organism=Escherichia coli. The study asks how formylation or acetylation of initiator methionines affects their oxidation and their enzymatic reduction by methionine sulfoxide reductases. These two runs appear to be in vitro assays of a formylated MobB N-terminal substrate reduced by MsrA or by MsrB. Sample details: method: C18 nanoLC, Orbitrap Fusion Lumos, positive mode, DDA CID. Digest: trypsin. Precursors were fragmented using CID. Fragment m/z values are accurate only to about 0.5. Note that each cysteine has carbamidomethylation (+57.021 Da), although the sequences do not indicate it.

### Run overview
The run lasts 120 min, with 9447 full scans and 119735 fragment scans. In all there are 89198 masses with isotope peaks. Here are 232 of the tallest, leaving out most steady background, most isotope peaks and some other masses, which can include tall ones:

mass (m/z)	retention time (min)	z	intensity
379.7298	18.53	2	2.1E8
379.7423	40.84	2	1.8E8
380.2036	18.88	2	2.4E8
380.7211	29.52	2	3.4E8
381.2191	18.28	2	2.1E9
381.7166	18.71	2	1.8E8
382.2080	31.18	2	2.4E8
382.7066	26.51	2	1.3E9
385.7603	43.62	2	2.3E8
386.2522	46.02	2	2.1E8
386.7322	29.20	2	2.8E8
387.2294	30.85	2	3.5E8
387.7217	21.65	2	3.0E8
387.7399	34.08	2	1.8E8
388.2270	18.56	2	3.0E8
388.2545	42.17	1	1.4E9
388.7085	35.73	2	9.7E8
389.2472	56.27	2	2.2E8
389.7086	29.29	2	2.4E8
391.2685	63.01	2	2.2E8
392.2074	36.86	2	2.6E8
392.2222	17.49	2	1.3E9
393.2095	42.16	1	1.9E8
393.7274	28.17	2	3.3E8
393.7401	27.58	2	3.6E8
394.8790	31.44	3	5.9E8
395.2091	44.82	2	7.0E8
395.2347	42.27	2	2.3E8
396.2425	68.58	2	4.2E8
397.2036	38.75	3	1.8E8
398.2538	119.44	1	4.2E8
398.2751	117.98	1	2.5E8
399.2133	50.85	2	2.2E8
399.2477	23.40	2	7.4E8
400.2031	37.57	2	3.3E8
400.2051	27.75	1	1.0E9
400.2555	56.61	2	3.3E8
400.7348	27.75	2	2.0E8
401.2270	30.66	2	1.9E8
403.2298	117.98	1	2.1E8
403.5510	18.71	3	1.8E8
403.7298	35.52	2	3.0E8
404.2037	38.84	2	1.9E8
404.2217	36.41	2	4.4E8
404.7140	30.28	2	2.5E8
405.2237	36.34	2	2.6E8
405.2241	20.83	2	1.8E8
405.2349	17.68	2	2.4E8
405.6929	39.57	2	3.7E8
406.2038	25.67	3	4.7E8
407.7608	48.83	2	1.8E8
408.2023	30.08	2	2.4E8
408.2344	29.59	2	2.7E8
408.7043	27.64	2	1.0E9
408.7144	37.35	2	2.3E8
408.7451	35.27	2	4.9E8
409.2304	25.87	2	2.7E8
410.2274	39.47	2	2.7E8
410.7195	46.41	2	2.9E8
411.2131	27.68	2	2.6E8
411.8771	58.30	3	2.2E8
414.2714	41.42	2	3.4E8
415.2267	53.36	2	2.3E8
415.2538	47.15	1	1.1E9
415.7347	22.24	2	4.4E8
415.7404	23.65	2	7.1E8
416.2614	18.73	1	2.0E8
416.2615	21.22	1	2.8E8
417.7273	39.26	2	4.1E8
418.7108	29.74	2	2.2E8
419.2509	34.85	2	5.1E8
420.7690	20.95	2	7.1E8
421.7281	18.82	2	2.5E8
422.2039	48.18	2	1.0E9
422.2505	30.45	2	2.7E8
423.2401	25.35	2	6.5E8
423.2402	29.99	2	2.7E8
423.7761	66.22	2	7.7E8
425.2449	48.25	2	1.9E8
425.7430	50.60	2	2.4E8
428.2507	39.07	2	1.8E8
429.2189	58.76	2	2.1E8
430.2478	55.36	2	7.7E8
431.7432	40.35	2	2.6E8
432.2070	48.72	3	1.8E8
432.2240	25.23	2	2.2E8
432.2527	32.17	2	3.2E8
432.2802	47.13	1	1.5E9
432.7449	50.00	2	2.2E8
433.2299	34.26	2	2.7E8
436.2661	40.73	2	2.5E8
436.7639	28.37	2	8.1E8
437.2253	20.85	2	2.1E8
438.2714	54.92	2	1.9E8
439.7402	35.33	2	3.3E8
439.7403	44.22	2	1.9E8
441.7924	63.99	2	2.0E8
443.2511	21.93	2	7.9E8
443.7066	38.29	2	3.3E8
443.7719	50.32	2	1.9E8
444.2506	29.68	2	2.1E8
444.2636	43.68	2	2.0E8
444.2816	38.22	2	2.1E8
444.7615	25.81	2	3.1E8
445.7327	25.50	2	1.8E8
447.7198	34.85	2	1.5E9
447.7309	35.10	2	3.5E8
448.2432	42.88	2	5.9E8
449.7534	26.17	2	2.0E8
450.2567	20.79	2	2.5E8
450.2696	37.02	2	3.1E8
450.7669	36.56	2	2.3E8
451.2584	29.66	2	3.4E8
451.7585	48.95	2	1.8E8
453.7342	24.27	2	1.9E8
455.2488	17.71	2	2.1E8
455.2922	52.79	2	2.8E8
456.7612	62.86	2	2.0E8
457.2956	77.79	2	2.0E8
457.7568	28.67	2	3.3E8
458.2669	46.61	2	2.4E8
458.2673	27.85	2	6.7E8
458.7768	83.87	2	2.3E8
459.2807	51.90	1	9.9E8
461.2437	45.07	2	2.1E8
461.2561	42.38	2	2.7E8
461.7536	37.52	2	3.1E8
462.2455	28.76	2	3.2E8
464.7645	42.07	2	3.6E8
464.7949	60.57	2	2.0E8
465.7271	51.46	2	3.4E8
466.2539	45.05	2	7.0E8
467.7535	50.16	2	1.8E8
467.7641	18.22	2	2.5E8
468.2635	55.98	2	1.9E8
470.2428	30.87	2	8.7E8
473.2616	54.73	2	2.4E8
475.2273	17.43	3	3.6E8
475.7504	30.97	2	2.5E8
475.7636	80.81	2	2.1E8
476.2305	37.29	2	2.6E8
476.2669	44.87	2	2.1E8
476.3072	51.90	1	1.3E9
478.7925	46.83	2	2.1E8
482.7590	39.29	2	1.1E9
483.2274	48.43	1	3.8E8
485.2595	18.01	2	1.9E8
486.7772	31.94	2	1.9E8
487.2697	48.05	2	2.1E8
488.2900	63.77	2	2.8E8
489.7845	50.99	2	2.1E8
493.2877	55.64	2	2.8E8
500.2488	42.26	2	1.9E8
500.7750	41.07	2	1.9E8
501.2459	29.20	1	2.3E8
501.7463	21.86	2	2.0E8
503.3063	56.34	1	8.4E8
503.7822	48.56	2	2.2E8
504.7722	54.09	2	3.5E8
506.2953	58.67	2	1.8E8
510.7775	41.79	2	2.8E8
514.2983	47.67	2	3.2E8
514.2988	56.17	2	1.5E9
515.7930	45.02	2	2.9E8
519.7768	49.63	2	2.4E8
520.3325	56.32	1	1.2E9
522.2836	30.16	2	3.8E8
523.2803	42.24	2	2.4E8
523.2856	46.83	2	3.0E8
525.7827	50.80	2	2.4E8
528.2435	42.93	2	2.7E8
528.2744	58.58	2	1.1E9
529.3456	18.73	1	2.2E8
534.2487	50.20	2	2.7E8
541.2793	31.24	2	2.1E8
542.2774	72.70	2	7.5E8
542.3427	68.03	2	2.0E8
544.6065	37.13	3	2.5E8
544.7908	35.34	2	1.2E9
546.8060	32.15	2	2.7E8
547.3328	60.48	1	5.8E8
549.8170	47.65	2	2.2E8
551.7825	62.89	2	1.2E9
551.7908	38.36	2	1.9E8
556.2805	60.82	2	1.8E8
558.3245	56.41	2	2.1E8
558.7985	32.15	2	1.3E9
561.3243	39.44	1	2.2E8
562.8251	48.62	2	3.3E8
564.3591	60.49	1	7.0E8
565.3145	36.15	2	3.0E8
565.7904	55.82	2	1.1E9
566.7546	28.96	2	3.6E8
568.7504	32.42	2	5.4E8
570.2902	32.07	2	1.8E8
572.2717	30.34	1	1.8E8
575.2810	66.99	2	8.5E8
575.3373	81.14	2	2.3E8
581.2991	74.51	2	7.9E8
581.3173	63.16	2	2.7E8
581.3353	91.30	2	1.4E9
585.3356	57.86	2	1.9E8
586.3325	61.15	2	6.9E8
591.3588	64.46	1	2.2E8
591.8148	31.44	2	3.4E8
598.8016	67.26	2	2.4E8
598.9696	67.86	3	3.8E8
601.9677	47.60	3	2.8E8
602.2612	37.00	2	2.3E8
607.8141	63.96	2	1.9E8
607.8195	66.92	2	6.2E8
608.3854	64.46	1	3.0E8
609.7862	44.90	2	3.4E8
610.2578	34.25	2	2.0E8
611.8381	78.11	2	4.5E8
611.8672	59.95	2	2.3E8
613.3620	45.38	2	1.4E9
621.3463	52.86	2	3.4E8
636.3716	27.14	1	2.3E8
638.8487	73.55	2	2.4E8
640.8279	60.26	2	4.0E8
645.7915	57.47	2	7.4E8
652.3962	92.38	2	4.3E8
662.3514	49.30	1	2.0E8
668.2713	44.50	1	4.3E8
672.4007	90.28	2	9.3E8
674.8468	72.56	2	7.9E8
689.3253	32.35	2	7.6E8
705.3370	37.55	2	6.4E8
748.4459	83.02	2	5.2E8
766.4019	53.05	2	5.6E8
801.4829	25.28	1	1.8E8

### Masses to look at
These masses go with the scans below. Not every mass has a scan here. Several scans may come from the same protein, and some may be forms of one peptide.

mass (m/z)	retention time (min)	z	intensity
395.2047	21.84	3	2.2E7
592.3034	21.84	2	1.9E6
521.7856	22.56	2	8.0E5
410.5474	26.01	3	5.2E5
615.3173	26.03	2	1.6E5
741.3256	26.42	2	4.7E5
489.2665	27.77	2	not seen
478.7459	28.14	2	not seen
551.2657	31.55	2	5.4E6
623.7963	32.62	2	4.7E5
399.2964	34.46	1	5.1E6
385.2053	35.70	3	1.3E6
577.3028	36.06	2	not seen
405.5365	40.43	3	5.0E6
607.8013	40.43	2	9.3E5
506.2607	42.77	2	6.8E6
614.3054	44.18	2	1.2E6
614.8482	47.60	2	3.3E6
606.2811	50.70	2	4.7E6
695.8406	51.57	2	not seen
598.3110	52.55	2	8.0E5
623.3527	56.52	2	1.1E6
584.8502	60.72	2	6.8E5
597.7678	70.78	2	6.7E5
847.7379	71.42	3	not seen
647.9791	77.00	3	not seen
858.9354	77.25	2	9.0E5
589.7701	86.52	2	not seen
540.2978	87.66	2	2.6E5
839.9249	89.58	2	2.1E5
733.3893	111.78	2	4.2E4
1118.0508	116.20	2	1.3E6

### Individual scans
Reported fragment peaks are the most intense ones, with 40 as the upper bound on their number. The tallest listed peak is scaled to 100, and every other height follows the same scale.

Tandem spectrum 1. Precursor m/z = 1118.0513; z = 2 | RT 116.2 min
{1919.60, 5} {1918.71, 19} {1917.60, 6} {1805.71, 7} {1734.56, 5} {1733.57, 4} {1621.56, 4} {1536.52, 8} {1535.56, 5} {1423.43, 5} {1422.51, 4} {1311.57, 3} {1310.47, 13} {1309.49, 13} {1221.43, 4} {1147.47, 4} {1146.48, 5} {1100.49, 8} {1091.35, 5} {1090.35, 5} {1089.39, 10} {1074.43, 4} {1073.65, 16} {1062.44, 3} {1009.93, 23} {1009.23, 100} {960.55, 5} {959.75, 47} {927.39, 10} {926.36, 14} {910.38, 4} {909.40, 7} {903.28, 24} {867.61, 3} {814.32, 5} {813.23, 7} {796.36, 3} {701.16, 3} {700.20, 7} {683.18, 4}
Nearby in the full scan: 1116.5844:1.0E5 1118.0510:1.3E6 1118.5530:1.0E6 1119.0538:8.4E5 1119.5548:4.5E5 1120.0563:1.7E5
Possible peptides:
* IDNEEVLIM(diox)SESDILAIVEA (confidence 40%)
From: Co-chaperonin GroES (groES, P0A6G1), if the peptide is right
Explained peaks: b6-NH3 at 683.18; b6 at 700.20; b6 13C at 701.16; b7-NH3 at 796.36; b7 at 813.23; b7 13C at 814.32; b8-NH3 at 909.40; b8-NH3 13C at 910.38; b8 at 926.36; b8 13C at 927.39; b9 at 1089.39; b9 13C at 1090.35; y11 at 1146.48; y11 13C at 1147.47; y12 at 1309.49; y12 13C at 1310.47; y13 at 1422.51; y14 at 1535.56; b15 at 1733.57; b15 13C at 1734.56

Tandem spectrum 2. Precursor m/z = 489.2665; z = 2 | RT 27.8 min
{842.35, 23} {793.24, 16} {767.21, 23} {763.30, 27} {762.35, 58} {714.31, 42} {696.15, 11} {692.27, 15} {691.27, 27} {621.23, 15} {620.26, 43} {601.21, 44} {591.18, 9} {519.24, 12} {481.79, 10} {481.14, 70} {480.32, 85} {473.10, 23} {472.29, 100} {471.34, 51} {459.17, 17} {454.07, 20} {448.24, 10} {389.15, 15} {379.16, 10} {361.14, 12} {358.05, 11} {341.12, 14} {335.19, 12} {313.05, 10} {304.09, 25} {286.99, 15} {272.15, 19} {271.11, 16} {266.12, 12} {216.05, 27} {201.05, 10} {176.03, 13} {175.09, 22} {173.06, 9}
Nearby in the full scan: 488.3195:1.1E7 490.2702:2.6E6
Possible peptides:
* TNAATALTSK (confidence 99%)
From: UvrABC system protein C (uvrC, P0A8G2)
Explained peaks: b2 at 216.05; b3 at 286.99; y3 at 335.19; b4-NH3 at 341.12; b4 at 358.05; y4 at 448.24; b5 at 459.17; prec-H2O++ at 480.32; y5 at 519.24; y6 at 620.26; y6 13C at 621.23; y7 at 691.27; y7 13C at 692.27; y8 at 762.35; y8 13C at 763.30

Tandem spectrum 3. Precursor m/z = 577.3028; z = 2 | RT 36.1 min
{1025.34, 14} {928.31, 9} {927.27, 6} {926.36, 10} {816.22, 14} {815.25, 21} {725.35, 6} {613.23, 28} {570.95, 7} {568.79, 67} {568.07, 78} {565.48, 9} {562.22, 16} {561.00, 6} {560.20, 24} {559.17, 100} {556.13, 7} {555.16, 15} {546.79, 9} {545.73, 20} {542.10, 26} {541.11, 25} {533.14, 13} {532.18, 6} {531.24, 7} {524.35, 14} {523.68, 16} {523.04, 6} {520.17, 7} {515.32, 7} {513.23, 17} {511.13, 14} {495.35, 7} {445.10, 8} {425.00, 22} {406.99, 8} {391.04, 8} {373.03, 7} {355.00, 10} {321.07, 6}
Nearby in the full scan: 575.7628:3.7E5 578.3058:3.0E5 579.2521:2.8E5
Possible peptides:
* KPISN(deam)GAFYR (confidence 98%)
From: Uncharacterized protein YffS (yffS, P76550)
Explained peaks: b5-H2O at 523.04; b5 at 541.11; y4 at 556.13; prec-H2O++ at 568.07; y5 at 613.23; y7 at 815.25; y8 at 928.31; y9 at 1025.34

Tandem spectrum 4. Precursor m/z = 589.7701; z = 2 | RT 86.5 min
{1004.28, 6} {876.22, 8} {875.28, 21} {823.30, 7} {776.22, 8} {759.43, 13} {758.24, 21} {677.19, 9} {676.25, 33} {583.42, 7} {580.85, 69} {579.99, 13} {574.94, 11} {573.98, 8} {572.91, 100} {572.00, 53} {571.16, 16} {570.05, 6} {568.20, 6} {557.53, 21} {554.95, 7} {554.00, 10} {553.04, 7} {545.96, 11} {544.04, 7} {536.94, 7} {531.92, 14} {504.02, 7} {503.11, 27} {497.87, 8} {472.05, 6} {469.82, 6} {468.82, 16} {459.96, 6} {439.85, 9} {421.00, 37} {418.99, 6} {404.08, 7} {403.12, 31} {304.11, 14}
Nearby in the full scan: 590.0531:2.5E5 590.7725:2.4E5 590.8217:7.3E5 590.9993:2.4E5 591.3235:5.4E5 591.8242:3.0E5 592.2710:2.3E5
Possible peptides:
* (pyro)-QMLM(ox)SWVER (confidence 98%)
From: Methylglyoxal synthase (mgsA, P0A732)
Explained peaks: y2 at 304.11; y3 at 403.12; y3 13C at 404.08; y7++ at 468.82; b4 at 503.11; b4 13C at 504.02; y4-H2O at 571.16; prec-H2O++ at 580.85; y5 at 676.25; y5 13C at 677.19; b6-H2O at 758.24; b6-H2O 13C at 759.43; b6 at 776.22; y6 at 823.30; b7 at 875.28; b7 13C at 876.22; b8 at 1004.28

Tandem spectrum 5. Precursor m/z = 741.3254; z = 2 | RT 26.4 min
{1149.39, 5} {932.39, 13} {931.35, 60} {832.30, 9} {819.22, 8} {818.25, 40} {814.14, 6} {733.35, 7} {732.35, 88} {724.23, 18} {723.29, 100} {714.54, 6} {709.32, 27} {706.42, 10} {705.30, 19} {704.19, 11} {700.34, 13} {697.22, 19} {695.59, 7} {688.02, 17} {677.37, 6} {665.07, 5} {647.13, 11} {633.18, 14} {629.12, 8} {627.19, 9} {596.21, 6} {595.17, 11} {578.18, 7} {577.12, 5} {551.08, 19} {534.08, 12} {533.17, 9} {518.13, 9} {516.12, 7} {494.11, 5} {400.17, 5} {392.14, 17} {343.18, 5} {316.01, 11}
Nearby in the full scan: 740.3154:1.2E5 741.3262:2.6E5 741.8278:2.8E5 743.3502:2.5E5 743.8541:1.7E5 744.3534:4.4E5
Possible peptides:
* QGM(ox)W(diox)LNADQQSR (confidence 90%)
From: Aerobic glycerol-3-phosphate dehydrogenase (glpD, P13035)
Explained peaks: b3-NH3 at 316.01; y4 at 518.13; b4-H2O at 533.17; b4-NH3 at 534.08; b4 at 551.08; y5 at 633.18; b5-NH3 at 647.13; y11++ at 677.37; y6 at 704.19; prec-H2O++ at 732.35; y7 at 818.25; y7 13C at 819.22; b7-NH3 at 832.30; y8 at 931.35; y8 13C at 932.39; y9 at 1149.39

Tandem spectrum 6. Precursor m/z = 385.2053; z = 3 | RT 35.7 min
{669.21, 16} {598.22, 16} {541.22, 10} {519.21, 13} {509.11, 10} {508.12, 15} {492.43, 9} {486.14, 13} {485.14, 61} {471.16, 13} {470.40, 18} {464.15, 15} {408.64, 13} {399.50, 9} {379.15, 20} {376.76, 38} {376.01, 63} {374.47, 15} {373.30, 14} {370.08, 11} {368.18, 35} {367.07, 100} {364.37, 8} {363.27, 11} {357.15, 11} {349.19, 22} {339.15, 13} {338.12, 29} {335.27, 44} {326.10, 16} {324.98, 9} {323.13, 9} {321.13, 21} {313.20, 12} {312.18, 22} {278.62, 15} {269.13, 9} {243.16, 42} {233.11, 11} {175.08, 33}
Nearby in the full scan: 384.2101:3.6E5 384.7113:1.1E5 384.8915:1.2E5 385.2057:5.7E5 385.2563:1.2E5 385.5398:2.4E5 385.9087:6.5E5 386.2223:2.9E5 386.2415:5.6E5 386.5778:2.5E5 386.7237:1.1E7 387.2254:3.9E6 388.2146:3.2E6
Possible peptides:
* KPISN(deam)GAFYR (confidence 65%)
From: Uncharacterized protein YffS (yffS, P76550), if the peptide is right
Explained peaks: y1 at 175.08; y3++ at 243.16; y4++ at 278.62; b3-H2O or y2-NH3 at 321.13; b7-H2O++ at 326.10; b7++ at 335.27; y2 at 338.12; prec-H2O+++ at 379.15; b8++ or y7++ at 408.64; y3 at 485.14; y3 13C at 486.14; b5 at 541.22; b6 at 598.22; b7 at 669.21

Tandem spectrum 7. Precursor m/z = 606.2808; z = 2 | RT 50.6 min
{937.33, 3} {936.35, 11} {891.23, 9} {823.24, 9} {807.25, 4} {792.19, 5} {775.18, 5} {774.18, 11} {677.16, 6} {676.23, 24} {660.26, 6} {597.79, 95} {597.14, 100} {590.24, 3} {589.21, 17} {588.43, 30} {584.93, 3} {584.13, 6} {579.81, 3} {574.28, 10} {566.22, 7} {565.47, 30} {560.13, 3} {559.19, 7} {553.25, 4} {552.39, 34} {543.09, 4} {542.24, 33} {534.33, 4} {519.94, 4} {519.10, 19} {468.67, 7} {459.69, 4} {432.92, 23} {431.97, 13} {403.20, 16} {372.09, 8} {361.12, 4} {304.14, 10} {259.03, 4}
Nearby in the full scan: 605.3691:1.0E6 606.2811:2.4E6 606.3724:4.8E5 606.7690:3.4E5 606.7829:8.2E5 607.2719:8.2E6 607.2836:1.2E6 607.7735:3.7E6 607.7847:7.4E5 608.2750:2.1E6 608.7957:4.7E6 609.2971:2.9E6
Against scan 4, the neutral mass is about 33.02 Da heavier. Recurring here: that scan's y2, y3, y5, y6 and y7++.
Possible peptides:
* QM(ox)LM(ox)SWVER (confidence 99%)
From: Methylglyoxal synthase (mgsA, P0A732)
Explained peaks: b2-NH3 at 259.03; y2 at 304.14; a3 at 361.12; b3-NH3 at 372.09; y3 at 403.20; y7-H2O++ at 459.69; y7++ at 468.67; b4-NH3 at 519.10; b4-NH3 13C at 519.94; y8++ at 542.24; y4 at 589.21; y4 13C at 590.24; prec-H2O++ at 597.14; y5 at 676.23; y5 13C at 677.16; b6-NH3 at 792.19; y6 at 823.24; b7-NH3 at 891.23; y7 at 936.35; y7 13C at 937.33

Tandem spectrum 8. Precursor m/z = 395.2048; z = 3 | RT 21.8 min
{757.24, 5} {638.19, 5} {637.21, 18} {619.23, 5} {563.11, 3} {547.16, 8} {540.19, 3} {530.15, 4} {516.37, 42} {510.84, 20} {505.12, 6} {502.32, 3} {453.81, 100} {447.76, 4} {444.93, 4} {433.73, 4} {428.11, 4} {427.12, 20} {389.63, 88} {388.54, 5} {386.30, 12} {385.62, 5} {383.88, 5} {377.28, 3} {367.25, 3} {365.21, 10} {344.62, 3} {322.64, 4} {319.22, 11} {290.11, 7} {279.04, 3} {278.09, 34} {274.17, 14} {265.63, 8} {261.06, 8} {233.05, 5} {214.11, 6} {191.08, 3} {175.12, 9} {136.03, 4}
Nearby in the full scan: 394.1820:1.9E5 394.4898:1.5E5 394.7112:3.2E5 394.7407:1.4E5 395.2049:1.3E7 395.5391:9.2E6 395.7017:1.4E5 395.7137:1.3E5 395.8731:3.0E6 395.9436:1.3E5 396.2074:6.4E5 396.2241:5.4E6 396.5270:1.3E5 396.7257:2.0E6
Possible peptides:
* M(diox)NIRPLHDR (confidence 90%)
From: Co-chaperonin GroES (groES, P0A6G1)
Explained peaks: a1 at 136.03; y1 at 175.12; b2-NH3 at 261.06; b4++ at 274.17; b2 at 278.09; y2 at 290.11; y5++ at 319.22; b5++ at 322.64; y3 at 427.12; y3 13C at 428.11; b7++ at 447.76; y7++ at 453.81; b8++ at 505.12; y8++ at 510.84; y4 at 540.19; b4 at 547.16; y5 at 637.21; y5 13C at 638.19; b6 at 757.24

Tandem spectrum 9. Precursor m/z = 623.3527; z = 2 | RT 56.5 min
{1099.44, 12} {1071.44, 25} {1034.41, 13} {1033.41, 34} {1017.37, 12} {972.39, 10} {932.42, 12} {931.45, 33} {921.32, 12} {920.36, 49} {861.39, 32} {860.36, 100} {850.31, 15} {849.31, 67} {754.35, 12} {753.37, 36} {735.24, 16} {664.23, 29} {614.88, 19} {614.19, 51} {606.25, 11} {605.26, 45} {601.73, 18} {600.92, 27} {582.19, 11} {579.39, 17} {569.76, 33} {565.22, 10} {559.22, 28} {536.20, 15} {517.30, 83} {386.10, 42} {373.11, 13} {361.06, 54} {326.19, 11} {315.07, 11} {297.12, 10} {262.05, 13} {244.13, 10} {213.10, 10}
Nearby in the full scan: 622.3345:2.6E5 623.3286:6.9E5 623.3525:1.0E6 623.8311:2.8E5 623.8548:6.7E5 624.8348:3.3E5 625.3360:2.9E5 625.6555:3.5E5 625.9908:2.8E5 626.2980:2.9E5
Possible peptides:
* LVLANAQM(diox)VVR (confidence 90%)
From: Aerobic glycerol-3-phosphate dehydrogenase (glpD, P13035)
Explained peaks: b2 at 213.10; b3 at 326.19; y3 at 373.11; y9++ at 517.30; y4 at 536.20; b6-NH3 at 565.22; b6 at 582.19; prec-H2O++ at 614.19; y5 at 664.23; y6 at 735.24; y7 at 849.31; y7 13C at 850.31; y8 at 920.36; y8 13C at 921.32; b9 at 972.39; y9 at 1033.41; y9 13C at 1034.41; b10 at 1071.44

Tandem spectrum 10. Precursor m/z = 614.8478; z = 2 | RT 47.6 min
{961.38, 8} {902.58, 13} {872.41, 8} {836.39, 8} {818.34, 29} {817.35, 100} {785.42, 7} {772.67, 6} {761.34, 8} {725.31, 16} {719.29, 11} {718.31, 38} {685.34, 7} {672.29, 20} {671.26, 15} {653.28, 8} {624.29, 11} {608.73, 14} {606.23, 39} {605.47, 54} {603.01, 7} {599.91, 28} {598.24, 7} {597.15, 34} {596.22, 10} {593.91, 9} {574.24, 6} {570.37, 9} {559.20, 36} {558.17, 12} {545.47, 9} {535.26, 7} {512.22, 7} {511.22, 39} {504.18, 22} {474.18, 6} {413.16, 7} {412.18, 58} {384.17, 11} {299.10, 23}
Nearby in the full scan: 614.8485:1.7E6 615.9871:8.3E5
Possible peptides:
* (+26)-SAGGIVLTGSAAAK (confidence 40%)
From: Co-chaperonin GroES (groES, P0A6G1), if the peptide is right
Explained peaks: b4 at 299.10; a5 at 384.17; b5 at 412.18; b5 13C at 413.16; y6 at 504.18; b6 at 511.22; b6 13C at 512.22; y13++ at 558.17; b7 at 624.29; y8 at 718.31; y8 13C at 719.29; b8 at 725.31; y9 at 817.35; y9 13C at 818.34

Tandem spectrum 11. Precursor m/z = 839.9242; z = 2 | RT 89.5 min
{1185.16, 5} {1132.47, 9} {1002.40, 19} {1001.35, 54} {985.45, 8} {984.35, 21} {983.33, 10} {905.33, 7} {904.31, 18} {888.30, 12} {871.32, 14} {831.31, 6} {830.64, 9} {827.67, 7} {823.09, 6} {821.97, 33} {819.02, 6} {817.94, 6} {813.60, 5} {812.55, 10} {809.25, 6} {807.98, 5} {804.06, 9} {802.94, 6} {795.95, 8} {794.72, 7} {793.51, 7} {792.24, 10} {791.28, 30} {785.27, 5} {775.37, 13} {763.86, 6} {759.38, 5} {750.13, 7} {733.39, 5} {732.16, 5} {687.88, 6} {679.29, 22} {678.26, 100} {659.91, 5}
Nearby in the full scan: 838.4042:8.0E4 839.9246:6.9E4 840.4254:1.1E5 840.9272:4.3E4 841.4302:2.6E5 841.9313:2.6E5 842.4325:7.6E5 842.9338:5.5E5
Possible peptides:
* FNDAVDILIPDYQR (confidence 80%)
From: Methylglyoxal synthase (mgsA, P0A732), if the peptide is right
Explained peaks: y5 at 678.26; y5 13C at 679.29; b7 at 775.37; y6 at 791.28; y6 13C at 792.24; prec-H2O++ at 830.64; b8-NH3 at 871.32; b8 at 888.30; y7 at 904.31; y7 13C at 905.33; b9-H2O at 983.33; b9-NH3 at 984.35; b9-NH3 13C at 985.45; b9 at 1001.35; b9 13C at 1002.40; y9 at 1132.47

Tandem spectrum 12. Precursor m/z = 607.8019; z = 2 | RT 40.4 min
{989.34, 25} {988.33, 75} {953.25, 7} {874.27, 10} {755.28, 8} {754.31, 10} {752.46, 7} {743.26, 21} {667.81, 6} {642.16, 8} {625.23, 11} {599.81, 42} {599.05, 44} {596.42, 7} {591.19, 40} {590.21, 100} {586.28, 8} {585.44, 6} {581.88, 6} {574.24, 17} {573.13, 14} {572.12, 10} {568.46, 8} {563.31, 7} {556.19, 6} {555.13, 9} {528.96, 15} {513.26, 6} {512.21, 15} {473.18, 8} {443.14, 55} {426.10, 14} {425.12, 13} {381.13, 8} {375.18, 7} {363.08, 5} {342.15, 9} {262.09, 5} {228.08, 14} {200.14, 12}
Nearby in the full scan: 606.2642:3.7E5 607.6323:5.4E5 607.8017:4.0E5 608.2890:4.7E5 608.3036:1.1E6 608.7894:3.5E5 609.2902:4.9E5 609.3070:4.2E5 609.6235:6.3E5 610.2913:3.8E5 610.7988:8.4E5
Possible peptides:
* GTGNMELHLSR (confidence 99%)
From: Transcription termination factor Rho (rho, P0AG32)
Explained peaks: y2 at 262.09; y3 at 375.18; y7++ or b5-H2O at 443.14; y4 at 512.21; y4 13C at 513.26; y9++ at 528.96; b6-H2O at 572.12; b6-NH3 at 573.13; b6 at 590.21; b6 13C at 591.19; prec-H2O++ at 599.05; y5 at 625.23; y6 at 754.31; b9 at 953.25

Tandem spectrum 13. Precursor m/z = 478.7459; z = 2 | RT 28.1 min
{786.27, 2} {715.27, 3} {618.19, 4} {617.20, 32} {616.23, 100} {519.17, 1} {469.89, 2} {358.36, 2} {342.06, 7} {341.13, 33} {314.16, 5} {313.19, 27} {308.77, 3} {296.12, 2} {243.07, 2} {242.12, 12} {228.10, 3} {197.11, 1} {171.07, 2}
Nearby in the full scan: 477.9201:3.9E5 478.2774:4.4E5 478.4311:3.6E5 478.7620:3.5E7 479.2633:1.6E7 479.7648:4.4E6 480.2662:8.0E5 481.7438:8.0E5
Possible peptides: no peptide assigned

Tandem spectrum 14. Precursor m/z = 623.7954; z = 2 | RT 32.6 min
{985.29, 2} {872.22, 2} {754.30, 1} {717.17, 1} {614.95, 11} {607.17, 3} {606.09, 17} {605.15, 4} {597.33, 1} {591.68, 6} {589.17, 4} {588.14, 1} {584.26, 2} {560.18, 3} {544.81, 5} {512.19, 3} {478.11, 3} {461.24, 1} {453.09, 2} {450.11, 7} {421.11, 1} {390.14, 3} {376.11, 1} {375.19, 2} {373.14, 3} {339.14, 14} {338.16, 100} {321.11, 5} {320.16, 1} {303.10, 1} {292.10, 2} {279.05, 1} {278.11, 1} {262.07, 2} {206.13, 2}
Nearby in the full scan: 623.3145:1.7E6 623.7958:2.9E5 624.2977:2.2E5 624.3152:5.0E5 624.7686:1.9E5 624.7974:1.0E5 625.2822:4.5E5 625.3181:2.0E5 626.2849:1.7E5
Against scan 12, the neutral mass is about 31.99 Da heavier. The peaks in common include scan 12's y2, y3 and y4. Shifted by that mass, divided by the ion's charge: that scan's b9 to 985.29, y9++ to 544.81.
Possible peptides:
* GTGNM(diox)ELHLSR (confidence 85%)
From: Transcription termination factor Rho (rho, P0AG32)
Explained peaks: y2 at 262.07; y3 at 375.19; y7-H2O++ at 450.11; y4 at 512.19; y9++ at 544.81; b6-NH3 at 605.15; prec-H2O++ at 614.95; b8 at 872.22; b9 at 985.29

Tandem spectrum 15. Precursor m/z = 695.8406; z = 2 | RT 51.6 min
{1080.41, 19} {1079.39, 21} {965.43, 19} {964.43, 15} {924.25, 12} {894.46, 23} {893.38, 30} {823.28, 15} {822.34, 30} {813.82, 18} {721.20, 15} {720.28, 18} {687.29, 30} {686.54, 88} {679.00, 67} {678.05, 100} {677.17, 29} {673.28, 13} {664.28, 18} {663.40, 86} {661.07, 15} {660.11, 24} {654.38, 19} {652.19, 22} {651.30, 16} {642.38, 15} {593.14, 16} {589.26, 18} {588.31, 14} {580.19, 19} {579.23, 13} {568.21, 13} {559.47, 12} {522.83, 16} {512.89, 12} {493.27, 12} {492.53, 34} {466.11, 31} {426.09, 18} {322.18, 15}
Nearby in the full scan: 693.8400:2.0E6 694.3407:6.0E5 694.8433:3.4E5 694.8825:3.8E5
Possible peptides:
* M(ox)YDAGGTVIYVGK picked at isotope +1 (confidence 99%)
From: UvrABC system protein C (uvrC, P0A8G2)
Explained peaks: b3 at 426.09; y4 at 466.11; y5 at 579.23; b6-H2O at 593.14; y6 at 678.05; prec-H2O++ at 686.54; y9 at 893.38; b9 at 924.25; y10 at 964.43; y11 at 1079.39

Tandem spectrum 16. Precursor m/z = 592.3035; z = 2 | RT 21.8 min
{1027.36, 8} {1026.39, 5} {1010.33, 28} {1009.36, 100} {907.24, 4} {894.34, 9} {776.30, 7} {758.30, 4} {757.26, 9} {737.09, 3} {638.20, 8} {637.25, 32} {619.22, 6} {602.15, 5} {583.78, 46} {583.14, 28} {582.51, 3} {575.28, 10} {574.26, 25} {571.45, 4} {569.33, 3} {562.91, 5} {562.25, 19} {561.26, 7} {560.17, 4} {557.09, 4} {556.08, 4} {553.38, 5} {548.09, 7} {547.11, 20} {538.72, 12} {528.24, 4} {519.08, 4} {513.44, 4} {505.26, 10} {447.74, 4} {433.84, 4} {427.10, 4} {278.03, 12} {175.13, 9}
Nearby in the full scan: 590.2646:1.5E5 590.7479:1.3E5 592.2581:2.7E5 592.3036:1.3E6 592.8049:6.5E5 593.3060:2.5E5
The same neutral mass as scan 8, in a different charge state and at about the same time. The peaks in common include scan 8's b2, b4, b6, b8++, y1, y3 and y5.
Possible peptides:
* M(diox)NIRPLHDR (confidence 90%)
From: Co-chaperonin GroES (groES, P0A6G1)
Explained peaks: y1 at 175.13; b2 at 278.03; y3 at 427.10; b8++ at 505.26; a4 at 519.08; b4 at 547.11; b4 13C at 548.09; prec-H2O++ at 583.14; y5-H2O at 619.22; y5 at 637.25; y5 13C at 638.20; b6 at 757.26; b6 13C at 758.30; y6-NH3 at 776.30; b7 at 894.34; b8 at 1009.36; b8 13C at 1010.33

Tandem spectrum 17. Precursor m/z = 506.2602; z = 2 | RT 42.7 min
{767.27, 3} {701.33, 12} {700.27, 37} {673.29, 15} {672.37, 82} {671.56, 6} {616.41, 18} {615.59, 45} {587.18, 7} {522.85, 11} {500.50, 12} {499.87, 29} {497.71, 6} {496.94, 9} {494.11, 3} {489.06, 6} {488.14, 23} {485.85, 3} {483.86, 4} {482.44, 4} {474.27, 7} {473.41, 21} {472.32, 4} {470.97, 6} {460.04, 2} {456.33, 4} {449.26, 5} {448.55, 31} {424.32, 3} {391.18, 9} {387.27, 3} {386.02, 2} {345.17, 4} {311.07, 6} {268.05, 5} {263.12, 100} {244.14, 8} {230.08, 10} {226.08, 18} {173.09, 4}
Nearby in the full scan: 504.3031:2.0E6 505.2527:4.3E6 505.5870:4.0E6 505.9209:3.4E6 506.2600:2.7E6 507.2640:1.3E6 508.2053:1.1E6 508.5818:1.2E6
Possible peptides:
* YM(ox)GGLQGLR picked at isotope +1 (confidence 50%)
From: UvrABC system protein C (uvrC, P0A8G2), if the peptide is right
Explained peaks: b2 at 311.07; y3 at 345.17; y8++ at 424.32; y4-NH3 at 456.33; y4 at 473.41; y4 13C at 474.27; prec-H2O++ at 496.94; y7 at 700.27; y7 13C at 701.33

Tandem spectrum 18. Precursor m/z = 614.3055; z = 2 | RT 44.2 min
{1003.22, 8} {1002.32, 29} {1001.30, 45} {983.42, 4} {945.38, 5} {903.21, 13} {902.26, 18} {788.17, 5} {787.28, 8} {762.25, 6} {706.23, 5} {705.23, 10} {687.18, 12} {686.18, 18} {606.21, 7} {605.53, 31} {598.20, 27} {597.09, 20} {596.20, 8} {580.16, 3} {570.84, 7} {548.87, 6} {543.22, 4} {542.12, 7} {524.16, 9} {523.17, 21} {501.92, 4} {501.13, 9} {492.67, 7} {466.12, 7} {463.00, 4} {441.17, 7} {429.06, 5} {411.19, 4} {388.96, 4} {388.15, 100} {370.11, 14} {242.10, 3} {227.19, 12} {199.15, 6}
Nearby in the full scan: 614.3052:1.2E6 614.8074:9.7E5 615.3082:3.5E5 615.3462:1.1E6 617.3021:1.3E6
Possible peptides:
* IIVDTYGGM(diox)AR (confidence 85%)
From: S-adenosylmethionine synthase (metK, P0A819)
Explained peaks: a2 at 199.15; b2 at 227.19; b4 at 441.17; y4 at 466.12; y9++ at 501.13; y5 at 523.17; y5 13C at 524.16; b5 at 542.12; prec-H2O++ at 605.53; y6 at 686.18; b6 at 705.23; b6 13C at 706.23; b7 at 762.25; y7 at 787.28; y7 13C at 788.17; y8 at 902.26; y8 13C at 903.21; y9-H2O at 983.42; y9 at 1001.30; y9 13C at 1002.32

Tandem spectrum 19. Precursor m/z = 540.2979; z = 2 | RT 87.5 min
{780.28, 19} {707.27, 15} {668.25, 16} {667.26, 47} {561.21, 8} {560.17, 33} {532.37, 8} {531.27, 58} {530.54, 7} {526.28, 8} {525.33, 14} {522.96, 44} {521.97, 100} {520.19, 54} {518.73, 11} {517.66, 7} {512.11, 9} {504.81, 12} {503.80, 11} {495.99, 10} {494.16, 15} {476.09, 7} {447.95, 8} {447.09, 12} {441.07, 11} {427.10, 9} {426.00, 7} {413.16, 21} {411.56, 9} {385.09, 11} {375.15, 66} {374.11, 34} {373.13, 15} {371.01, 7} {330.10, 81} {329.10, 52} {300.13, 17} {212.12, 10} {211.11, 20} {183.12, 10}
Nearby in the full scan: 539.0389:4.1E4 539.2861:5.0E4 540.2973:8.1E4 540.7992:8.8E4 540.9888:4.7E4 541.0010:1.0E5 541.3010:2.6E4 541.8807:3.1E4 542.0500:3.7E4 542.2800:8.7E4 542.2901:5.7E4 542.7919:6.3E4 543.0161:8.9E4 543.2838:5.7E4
Possible peptides:
* GELLFFPTR (confidence 99%)
From: TDP-N-acetylfucosamine:lipid II N-acetylfucosaminyltransferase (wecF, P56258)
Explained peaks: b3 at 300.13; y3 at 373.13; b4 at 413.16; y7++ at 447.09; y4 at 520.19; prec-H2O++ at 531.27; b5 at 560.17; b5 13C at 561.21; y5 at 667.26; y5 13C at 668.25; b6 at 707.27; y6 at 780.28

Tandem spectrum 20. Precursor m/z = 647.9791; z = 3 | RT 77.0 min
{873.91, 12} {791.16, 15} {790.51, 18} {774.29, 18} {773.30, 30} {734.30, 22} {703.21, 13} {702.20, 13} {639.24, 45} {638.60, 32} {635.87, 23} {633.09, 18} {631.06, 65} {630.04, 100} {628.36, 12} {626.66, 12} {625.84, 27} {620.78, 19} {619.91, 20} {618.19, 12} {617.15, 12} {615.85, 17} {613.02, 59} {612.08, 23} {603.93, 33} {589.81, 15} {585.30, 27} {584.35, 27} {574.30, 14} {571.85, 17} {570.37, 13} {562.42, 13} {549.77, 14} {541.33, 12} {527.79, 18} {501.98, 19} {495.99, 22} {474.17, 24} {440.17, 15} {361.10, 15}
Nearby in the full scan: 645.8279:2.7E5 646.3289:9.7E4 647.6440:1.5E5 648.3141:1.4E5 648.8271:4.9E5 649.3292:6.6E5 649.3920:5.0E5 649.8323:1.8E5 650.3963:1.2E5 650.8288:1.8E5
Possible peptides: no confident match

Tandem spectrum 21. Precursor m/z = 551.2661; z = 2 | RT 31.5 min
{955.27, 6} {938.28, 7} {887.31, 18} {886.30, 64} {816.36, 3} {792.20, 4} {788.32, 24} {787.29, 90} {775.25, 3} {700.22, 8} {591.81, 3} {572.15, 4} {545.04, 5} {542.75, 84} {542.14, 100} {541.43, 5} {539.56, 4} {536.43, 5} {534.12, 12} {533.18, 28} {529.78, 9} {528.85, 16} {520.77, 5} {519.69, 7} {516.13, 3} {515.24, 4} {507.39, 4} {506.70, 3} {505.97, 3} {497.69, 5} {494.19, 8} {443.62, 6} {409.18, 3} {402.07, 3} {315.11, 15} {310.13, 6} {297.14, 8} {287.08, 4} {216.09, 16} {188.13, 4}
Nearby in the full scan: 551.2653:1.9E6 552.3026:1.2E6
Possible peptides:
* NTVSQM(diox)VYK (confidence 90%)
From: RNA-binding protein Hfq (hfq, P0A6X5)
Explained peaks: a2 at 188.13; b2 at 216.09; a3 at 287.08; b3-H2O at 297.14; y2 at 310.13; b3 at 315.11; b4 at 402.07; y3 at 409.18; y7++ at 443.62; y8++ at 494.19; prec-H2O++ at 542.14; y4 at 572.15; y5 at 700.22; b7-NH3 at 775.25; y6 at 787.29; y6 13C at 788.32; b7 at 792.20; y7 at 886.30; y7 13C at 887.31; b8-NH3 at 938.28; b8 at 955.27

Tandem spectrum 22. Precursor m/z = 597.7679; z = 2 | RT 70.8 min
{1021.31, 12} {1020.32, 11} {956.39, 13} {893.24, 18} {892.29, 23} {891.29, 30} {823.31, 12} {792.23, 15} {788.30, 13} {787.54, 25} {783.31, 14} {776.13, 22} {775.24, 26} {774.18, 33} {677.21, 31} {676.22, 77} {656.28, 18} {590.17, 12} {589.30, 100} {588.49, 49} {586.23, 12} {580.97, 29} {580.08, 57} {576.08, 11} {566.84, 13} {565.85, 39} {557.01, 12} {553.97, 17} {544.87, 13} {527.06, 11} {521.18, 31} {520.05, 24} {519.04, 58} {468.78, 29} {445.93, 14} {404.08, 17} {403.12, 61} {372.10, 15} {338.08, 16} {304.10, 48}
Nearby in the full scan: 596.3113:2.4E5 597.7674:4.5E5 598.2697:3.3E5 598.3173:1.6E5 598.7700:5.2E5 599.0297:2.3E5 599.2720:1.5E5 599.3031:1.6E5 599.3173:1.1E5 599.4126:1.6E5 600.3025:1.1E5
Against scan 4, this peptide measures about 16.00 Da heavier. Shared peaks include scan 4's y2, y3, y5, y6 and y7++. Shifted by that mass: that scan's b4 to 519.04, b6 to 792.23, b7 to 891.29, b8 to 1020.32.
Possible peptides:
* (pyro)-QM(ox)LM(ox)SWVER (confidence 99%)
From: Methylglyoxal synthase (mgsA, P0A732)
Explained peaks: y2 at 304.10; b3 at 372.10; y3 at 403.12; y3 13C at 404.08; y7++ at 468.78; b4 at 519.04; b4 13C at 520.05; prec-H2O++ at 588.49; y5 at 676.22; y5 13C at 677.21; b6-H2O at 774.18; b6 at 792.23; y6 at 823.31; b7 at 891.29; b8 at 1020.32

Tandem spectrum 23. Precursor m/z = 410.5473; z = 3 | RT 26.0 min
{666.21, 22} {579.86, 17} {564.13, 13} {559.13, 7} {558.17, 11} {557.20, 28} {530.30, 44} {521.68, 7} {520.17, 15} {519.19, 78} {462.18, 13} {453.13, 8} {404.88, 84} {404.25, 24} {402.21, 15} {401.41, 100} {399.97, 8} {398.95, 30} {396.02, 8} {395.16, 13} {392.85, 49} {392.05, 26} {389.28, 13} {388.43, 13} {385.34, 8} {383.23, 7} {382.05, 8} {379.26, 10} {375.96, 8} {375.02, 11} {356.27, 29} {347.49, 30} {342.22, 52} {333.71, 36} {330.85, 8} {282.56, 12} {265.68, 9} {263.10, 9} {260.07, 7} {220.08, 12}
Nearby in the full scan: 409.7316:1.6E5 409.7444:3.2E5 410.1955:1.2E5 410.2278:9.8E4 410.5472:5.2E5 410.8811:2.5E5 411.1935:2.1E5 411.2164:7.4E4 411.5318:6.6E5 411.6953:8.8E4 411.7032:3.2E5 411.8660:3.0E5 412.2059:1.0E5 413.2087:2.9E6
Possible peptides:
* AVHQQFGDTVK (confidence 99%)
From: TDP-N-acetylfucosamine:lipid II N-acetylfucosaminyltransferase (wecF, P56258)
Explained peaks: y5++ at 260.07; b5++ at 282.56; y6++ at 333.71; b6++ at 356.27; prec-H2O+++ at 404.88; y4 at 462.18; y5 at 519.19; y5 13C at 520.17; y9++ at 530.30; b5 at 564.13; y10++ at 579.86; y6 at 666.21

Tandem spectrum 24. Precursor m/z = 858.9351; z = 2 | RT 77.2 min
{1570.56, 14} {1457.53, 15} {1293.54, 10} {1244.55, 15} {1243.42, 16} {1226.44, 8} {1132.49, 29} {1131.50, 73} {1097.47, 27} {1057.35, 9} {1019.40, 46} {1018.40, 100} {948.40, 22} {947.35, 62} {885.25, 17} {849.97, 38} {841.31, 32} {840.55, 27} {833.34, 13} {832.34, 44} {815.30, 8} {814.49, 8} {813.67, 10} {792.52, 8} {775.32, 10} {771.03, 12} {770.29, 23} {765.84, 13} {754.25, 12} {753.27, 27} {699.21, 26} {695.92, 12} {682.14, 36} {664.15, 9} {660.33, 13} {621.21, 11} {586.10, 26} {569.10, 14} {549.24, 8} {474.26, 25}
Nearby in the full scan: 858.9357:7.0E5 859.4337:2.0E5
Possible peptides:
* DAN(deam)GNLLADGDSVTIIK (confidence 90%)
* DANGN(deam)LLADGDSVTIIK (confidence 5%)
Same sequence; the site is what is uncertain.
From: Protein YjdM (yjdM, P0AFJ3)
Explained peaks (top candidate): y4 or y9++ at 474.26; b6-NH3 at 569.10; b6 at 586.10; y6 at 660.33; b7-NH3 at 682.14; b7 at 699.21; b8-NH3 at 753.27; b8-NH3 13C at 754.25; y15++ at 765.84; b8 at 770.29; y7 at 775.32; y16-H2O++ at 792.52; y8-NH3 at 815.30; y8 at 832.34; y8 13C at 833.34; prec-H2O++ at 849.97; b9 at 885.25; y9 at 947.35; y9 13C at 948.40; y10 at 1018.40; y10 13C at 1019.40; b11 at 1057.35; y11 at 1131.50; y11 13C at 1132.49; b13 at 1243.42; y12 at 1244.55; b15 at 1457.53; b16 at 1570.56

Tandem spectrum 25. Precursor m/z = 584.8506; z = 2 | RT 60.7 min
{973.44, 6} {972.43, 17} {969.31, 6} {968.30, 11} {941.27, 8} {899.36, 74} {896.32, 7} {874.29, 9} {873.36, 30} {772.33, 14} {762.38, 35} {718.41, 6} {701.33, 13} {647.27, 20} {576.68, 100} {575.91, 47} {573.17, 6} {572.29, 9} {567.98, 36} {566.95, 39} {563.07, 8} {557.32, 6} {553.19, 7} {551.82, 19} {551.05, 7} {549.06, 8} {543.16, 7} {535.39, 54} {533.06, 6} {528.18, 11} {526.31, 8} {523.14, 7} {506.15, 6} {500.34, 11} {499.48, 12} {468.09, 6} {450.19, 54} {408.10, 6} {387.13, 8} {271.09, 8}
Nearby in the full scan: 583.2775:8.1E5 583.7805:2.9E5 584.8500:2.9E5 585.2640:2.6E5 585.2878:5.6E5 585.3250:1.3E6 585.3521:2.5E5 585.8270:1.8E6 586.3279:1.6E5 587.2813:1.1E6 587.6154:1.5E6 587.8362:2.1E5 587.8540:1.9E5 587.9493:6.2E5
Possible peptides:
* VPVTAEGLAAIK (confidence 99%)
From: a variant or close relative of Fructose-6-phosphate aldolase 1 (fsaA, P58423)
Explained peaks: b5-H2O at 450.19; b5 at 468.09; y11-H2O++ at 526.31; y11++ at 535.39; y6 at 572.29; prec-H2O++ at 575.91; prec-NH3++ at 576.68; y7 at 701.33; y8 at 772.33; y9 at 873.36; y9 13C at 874.29; y10 at 972.43; y10 13C at 973.44

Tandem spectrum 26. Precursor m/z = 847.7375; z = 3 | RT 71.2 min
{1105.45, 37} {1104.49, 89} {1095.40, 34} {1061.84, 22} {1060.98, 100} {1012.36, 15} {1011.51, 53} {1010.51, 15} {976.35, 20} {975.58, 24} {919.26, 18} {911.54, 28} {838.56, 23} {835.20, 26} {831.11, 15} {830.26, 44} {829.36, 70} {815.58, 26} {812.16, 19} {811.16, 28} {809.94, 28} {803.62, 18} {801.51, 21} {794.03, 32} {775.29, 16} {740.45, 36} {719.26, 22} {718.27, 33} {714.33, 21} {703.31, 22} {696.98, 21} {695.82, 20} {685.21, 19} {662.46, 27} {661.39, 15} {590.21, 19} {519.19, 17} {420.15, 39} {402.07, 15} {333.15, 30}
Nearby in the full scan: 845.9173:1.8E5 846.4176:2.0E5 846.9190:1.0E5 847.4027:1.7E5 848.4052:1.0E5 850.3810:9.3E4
Possible peptides:
* TADSYPVWPAENSEQTRSSLSSK picked at isotope +1 (confidence 45%)
From: site-specific DNA-methyltransferase (adenine-specific) (Z5900, Q8XC72), if the peptide is right
Explained peaks: y12++ at 662.46; y15++ at 811.16; b15-H2O++ at 829.36; b15++ at 838.56; y9-H2O at 975.58; b18++ at 1010.51

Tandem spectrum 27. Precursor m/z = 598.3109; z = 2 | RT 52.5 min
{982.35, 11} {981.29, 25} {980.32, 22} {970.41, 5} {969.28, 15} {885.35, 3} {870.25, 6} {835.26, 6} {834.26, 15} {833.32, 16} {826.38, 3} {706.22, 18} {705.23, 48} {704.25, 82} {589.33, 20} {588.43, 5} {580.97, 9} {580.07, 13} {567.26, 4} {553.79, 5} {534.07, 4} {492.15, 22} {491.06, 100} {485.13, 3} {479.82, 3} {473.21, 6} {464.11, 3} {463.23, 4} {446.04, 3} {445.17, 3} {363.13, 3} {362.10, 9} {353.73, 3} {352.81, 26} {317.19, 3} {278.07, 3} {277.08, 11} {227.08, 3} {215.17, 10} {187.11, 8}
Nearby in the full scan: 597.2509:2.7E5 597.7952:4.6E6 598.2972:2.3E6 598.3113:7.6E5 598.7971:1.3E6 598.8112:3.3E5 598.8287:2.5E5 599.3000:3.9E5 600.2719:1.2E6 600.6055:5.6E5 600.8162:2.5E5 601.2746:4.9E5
Relative to scan 18, this peptide measures about 31.99 Da lighter. Recurring here: scan 18's b2. Shifted by that mass, divided by the ion's charge: scan 18's y5 to 491.06, y8 to 870.25, y9 to 969.28, y9++ to 485.13.
Possible peptides:
* IIVDTYGGMAR (confidence 85%)
From: S-adenosylmethionine synthase (metK, P0A819)
Explained peaks: b2 at 227.08; y9++ at 485.13; y5 at 491.06; y5 13C at 492.15; prec-H2O++ at 589.33; y8 at 870.25; y9 at 969.28; y9 13C at 970.41

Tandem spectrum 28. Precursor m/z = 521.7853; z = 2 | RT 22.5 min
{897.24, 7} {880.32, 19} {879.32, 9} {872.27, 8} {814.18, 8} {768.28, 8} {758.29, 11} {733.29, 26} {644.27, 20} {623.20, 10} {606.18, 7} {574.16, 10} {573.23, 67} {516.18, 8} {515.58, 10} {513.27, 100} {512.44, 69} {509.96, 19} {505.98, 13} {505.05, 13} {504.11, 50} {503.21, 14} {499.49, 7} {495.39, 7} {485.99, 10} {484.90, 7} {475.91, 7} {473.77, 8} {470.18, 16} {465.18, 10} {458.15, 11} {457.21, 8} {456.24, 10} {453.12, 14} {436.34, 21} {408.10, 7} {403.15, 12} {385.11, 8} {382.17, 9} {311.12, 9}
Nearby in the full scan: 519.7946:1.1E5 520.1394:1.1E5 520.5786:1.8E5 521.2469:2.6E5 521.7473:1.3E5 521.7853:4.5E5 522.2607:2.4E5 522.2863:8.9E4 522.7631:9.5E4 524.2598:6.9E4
Possible peptides:
* LGNNAGLQQK (confidence 99%)
From: Uncharacterized protein YffS (yffS, P76550)
Explained peaks: b4-NH3 at 382.17; y3-H2O at 385.11; y3 at 403.15; b5-NH3 at 453.12; y9++ at 465.18; b5 at 470.18; prec-H2O++ at 512.44; y4 at 516.18; y5 at 573.23; y5 13C at 574.16; b7-NH3 at 623.20; y6 at 644.27; y7 at 758.29; b8 at 768.28; y8 at 872.27; b9-NH3 at 879.32

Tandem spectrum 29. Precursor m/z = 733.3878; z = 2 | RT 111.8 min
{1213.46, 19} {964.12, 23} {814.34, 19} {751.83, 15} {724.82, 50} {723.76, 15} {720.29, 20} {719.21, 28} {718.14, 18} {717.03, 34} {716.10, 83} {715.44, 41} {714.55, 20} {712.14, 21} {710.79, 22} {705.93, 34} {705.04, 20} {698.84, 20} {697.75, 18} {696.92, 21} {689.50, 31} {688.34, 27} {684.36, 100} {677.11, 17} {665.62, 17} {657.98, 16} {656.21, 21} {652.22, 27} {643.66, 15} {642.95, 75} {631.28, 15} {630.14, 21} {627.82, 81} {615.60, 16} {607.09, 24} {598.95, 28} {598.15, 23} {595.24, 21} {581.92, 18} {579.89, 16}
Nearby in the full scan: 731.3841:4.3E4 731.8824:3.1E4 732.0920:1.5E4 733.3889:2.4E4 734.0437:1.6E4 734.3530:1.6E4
Possible peptides: unassigned

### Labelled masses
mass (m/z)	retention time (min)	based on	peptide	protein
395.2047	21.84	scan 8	M(diox)NIRPLHDR	groES
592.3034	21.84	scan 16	M(diox)NIRPLHDR	groES
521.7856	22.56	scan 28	LGNNAGLQQK	yffS
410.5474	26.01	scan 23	AVHQQFGDTVK	wecF
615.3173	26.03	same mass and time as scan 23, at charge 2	AVHQQFGDTVK	wecF
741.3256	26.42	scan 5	QGM(ox)W(diox)LNADQQSR	glpD
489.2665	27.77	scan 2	TNAATALTSK	uvrC
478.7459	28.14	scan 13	unlabelled	-
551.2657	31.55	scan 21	NTVSQM(diox)VYK	hfq
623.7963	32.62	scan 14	GTGNM(diox)ELHLSR	rho
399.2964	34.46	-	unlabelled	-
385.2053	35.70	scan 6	KPISN(deam)GAFYR (uncertain)	yffS, if the peptide is right
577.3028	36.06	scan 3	KPISN(deam)GAFYR	yffS
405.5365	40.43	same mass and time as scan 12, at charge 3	GTGNMELHLSR	rho
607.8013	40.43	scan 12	GTGNMELHLSR	rho
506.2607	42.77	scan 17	YM(ox)GGLQGLR picked at isotope +1 (uncertain)	uvrC, if the peptide is right
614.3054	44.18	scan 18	IIVDTYGGM(diox)AR	metK
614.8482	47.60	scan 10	(+26)-SAGGIVLTGSAAAK (only a guess)	groES, if the peptide is right
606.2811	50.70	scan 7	QM(ox)LM(ox)SWVER	mgsA
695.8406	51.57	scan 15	M(ox)YDAGGTVIYVGK picked at isotope +1	uvrC
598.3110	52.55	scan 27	IIVDTYGGMAR	metK
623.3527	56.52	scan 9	LVLANAQM(diox)VVR	glpD
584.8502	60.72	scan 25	VPVTAEGLAAIK	a variant or close relative of fsaA
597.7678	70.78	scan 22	(pyro)-QM(ox)LM(ox)SWVER	mgsA
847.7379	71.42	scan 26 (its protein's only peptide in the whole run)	TADSYPVWPAENSEQTRSSLSSK picked at isotope +1 (only a guess)	site-specific DNA-methyltransferase (adenine-specific) (Q8XC72), if the peptide is right (rests on one peptide)
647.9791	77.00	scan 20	unlabelled	-
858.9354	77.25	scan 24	DAN(deam)GNLLADGDSVTIIK (site uncertain)	yjdM
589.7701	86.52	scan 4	(pyro)-QMLM(ox)SWVER	mgsA
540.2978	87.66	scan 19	GELLFFPTR	wecF
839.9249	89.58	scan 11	FNDAVDILIPDYQR (uncertain)	mgsA, if the peptide is right
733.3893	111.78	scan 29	unlabelled	-
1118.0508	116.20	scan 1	IDNEEVLIM(diox)SESDILAIVEA (only a guess)	groES, if the peptide is right

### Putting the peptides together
- Scans 2 and 15: 2 peptides of UvrABC system protein C (uvrC, P0A8G2). These scans cover residues 23-35 and 360-369 of its 610 residues. Scan 17 may belong here too.
- Scans 3 and 28: 2 peptides of Uncharacterized protein YffS (yffS, P76550). These scans cover residues 189-198 and 209-218 of its 269 residues. Scan 6 may belong here too.
- Scans 5 and 9: 2 peptides of Aerobic glycerol-3-phosphate dehydrogenase (glpD, P13035). These scans cover residues 151-161 and 473-484 of its 501 residues.
- Scans 19 and 23: 2 peptides of TDP-N-acetylfucosamine:lipid II N-acetylfucosaminyltransferase (wecF, P56258). These scans cover residues 158-166 and 204-214 of its 359 residues.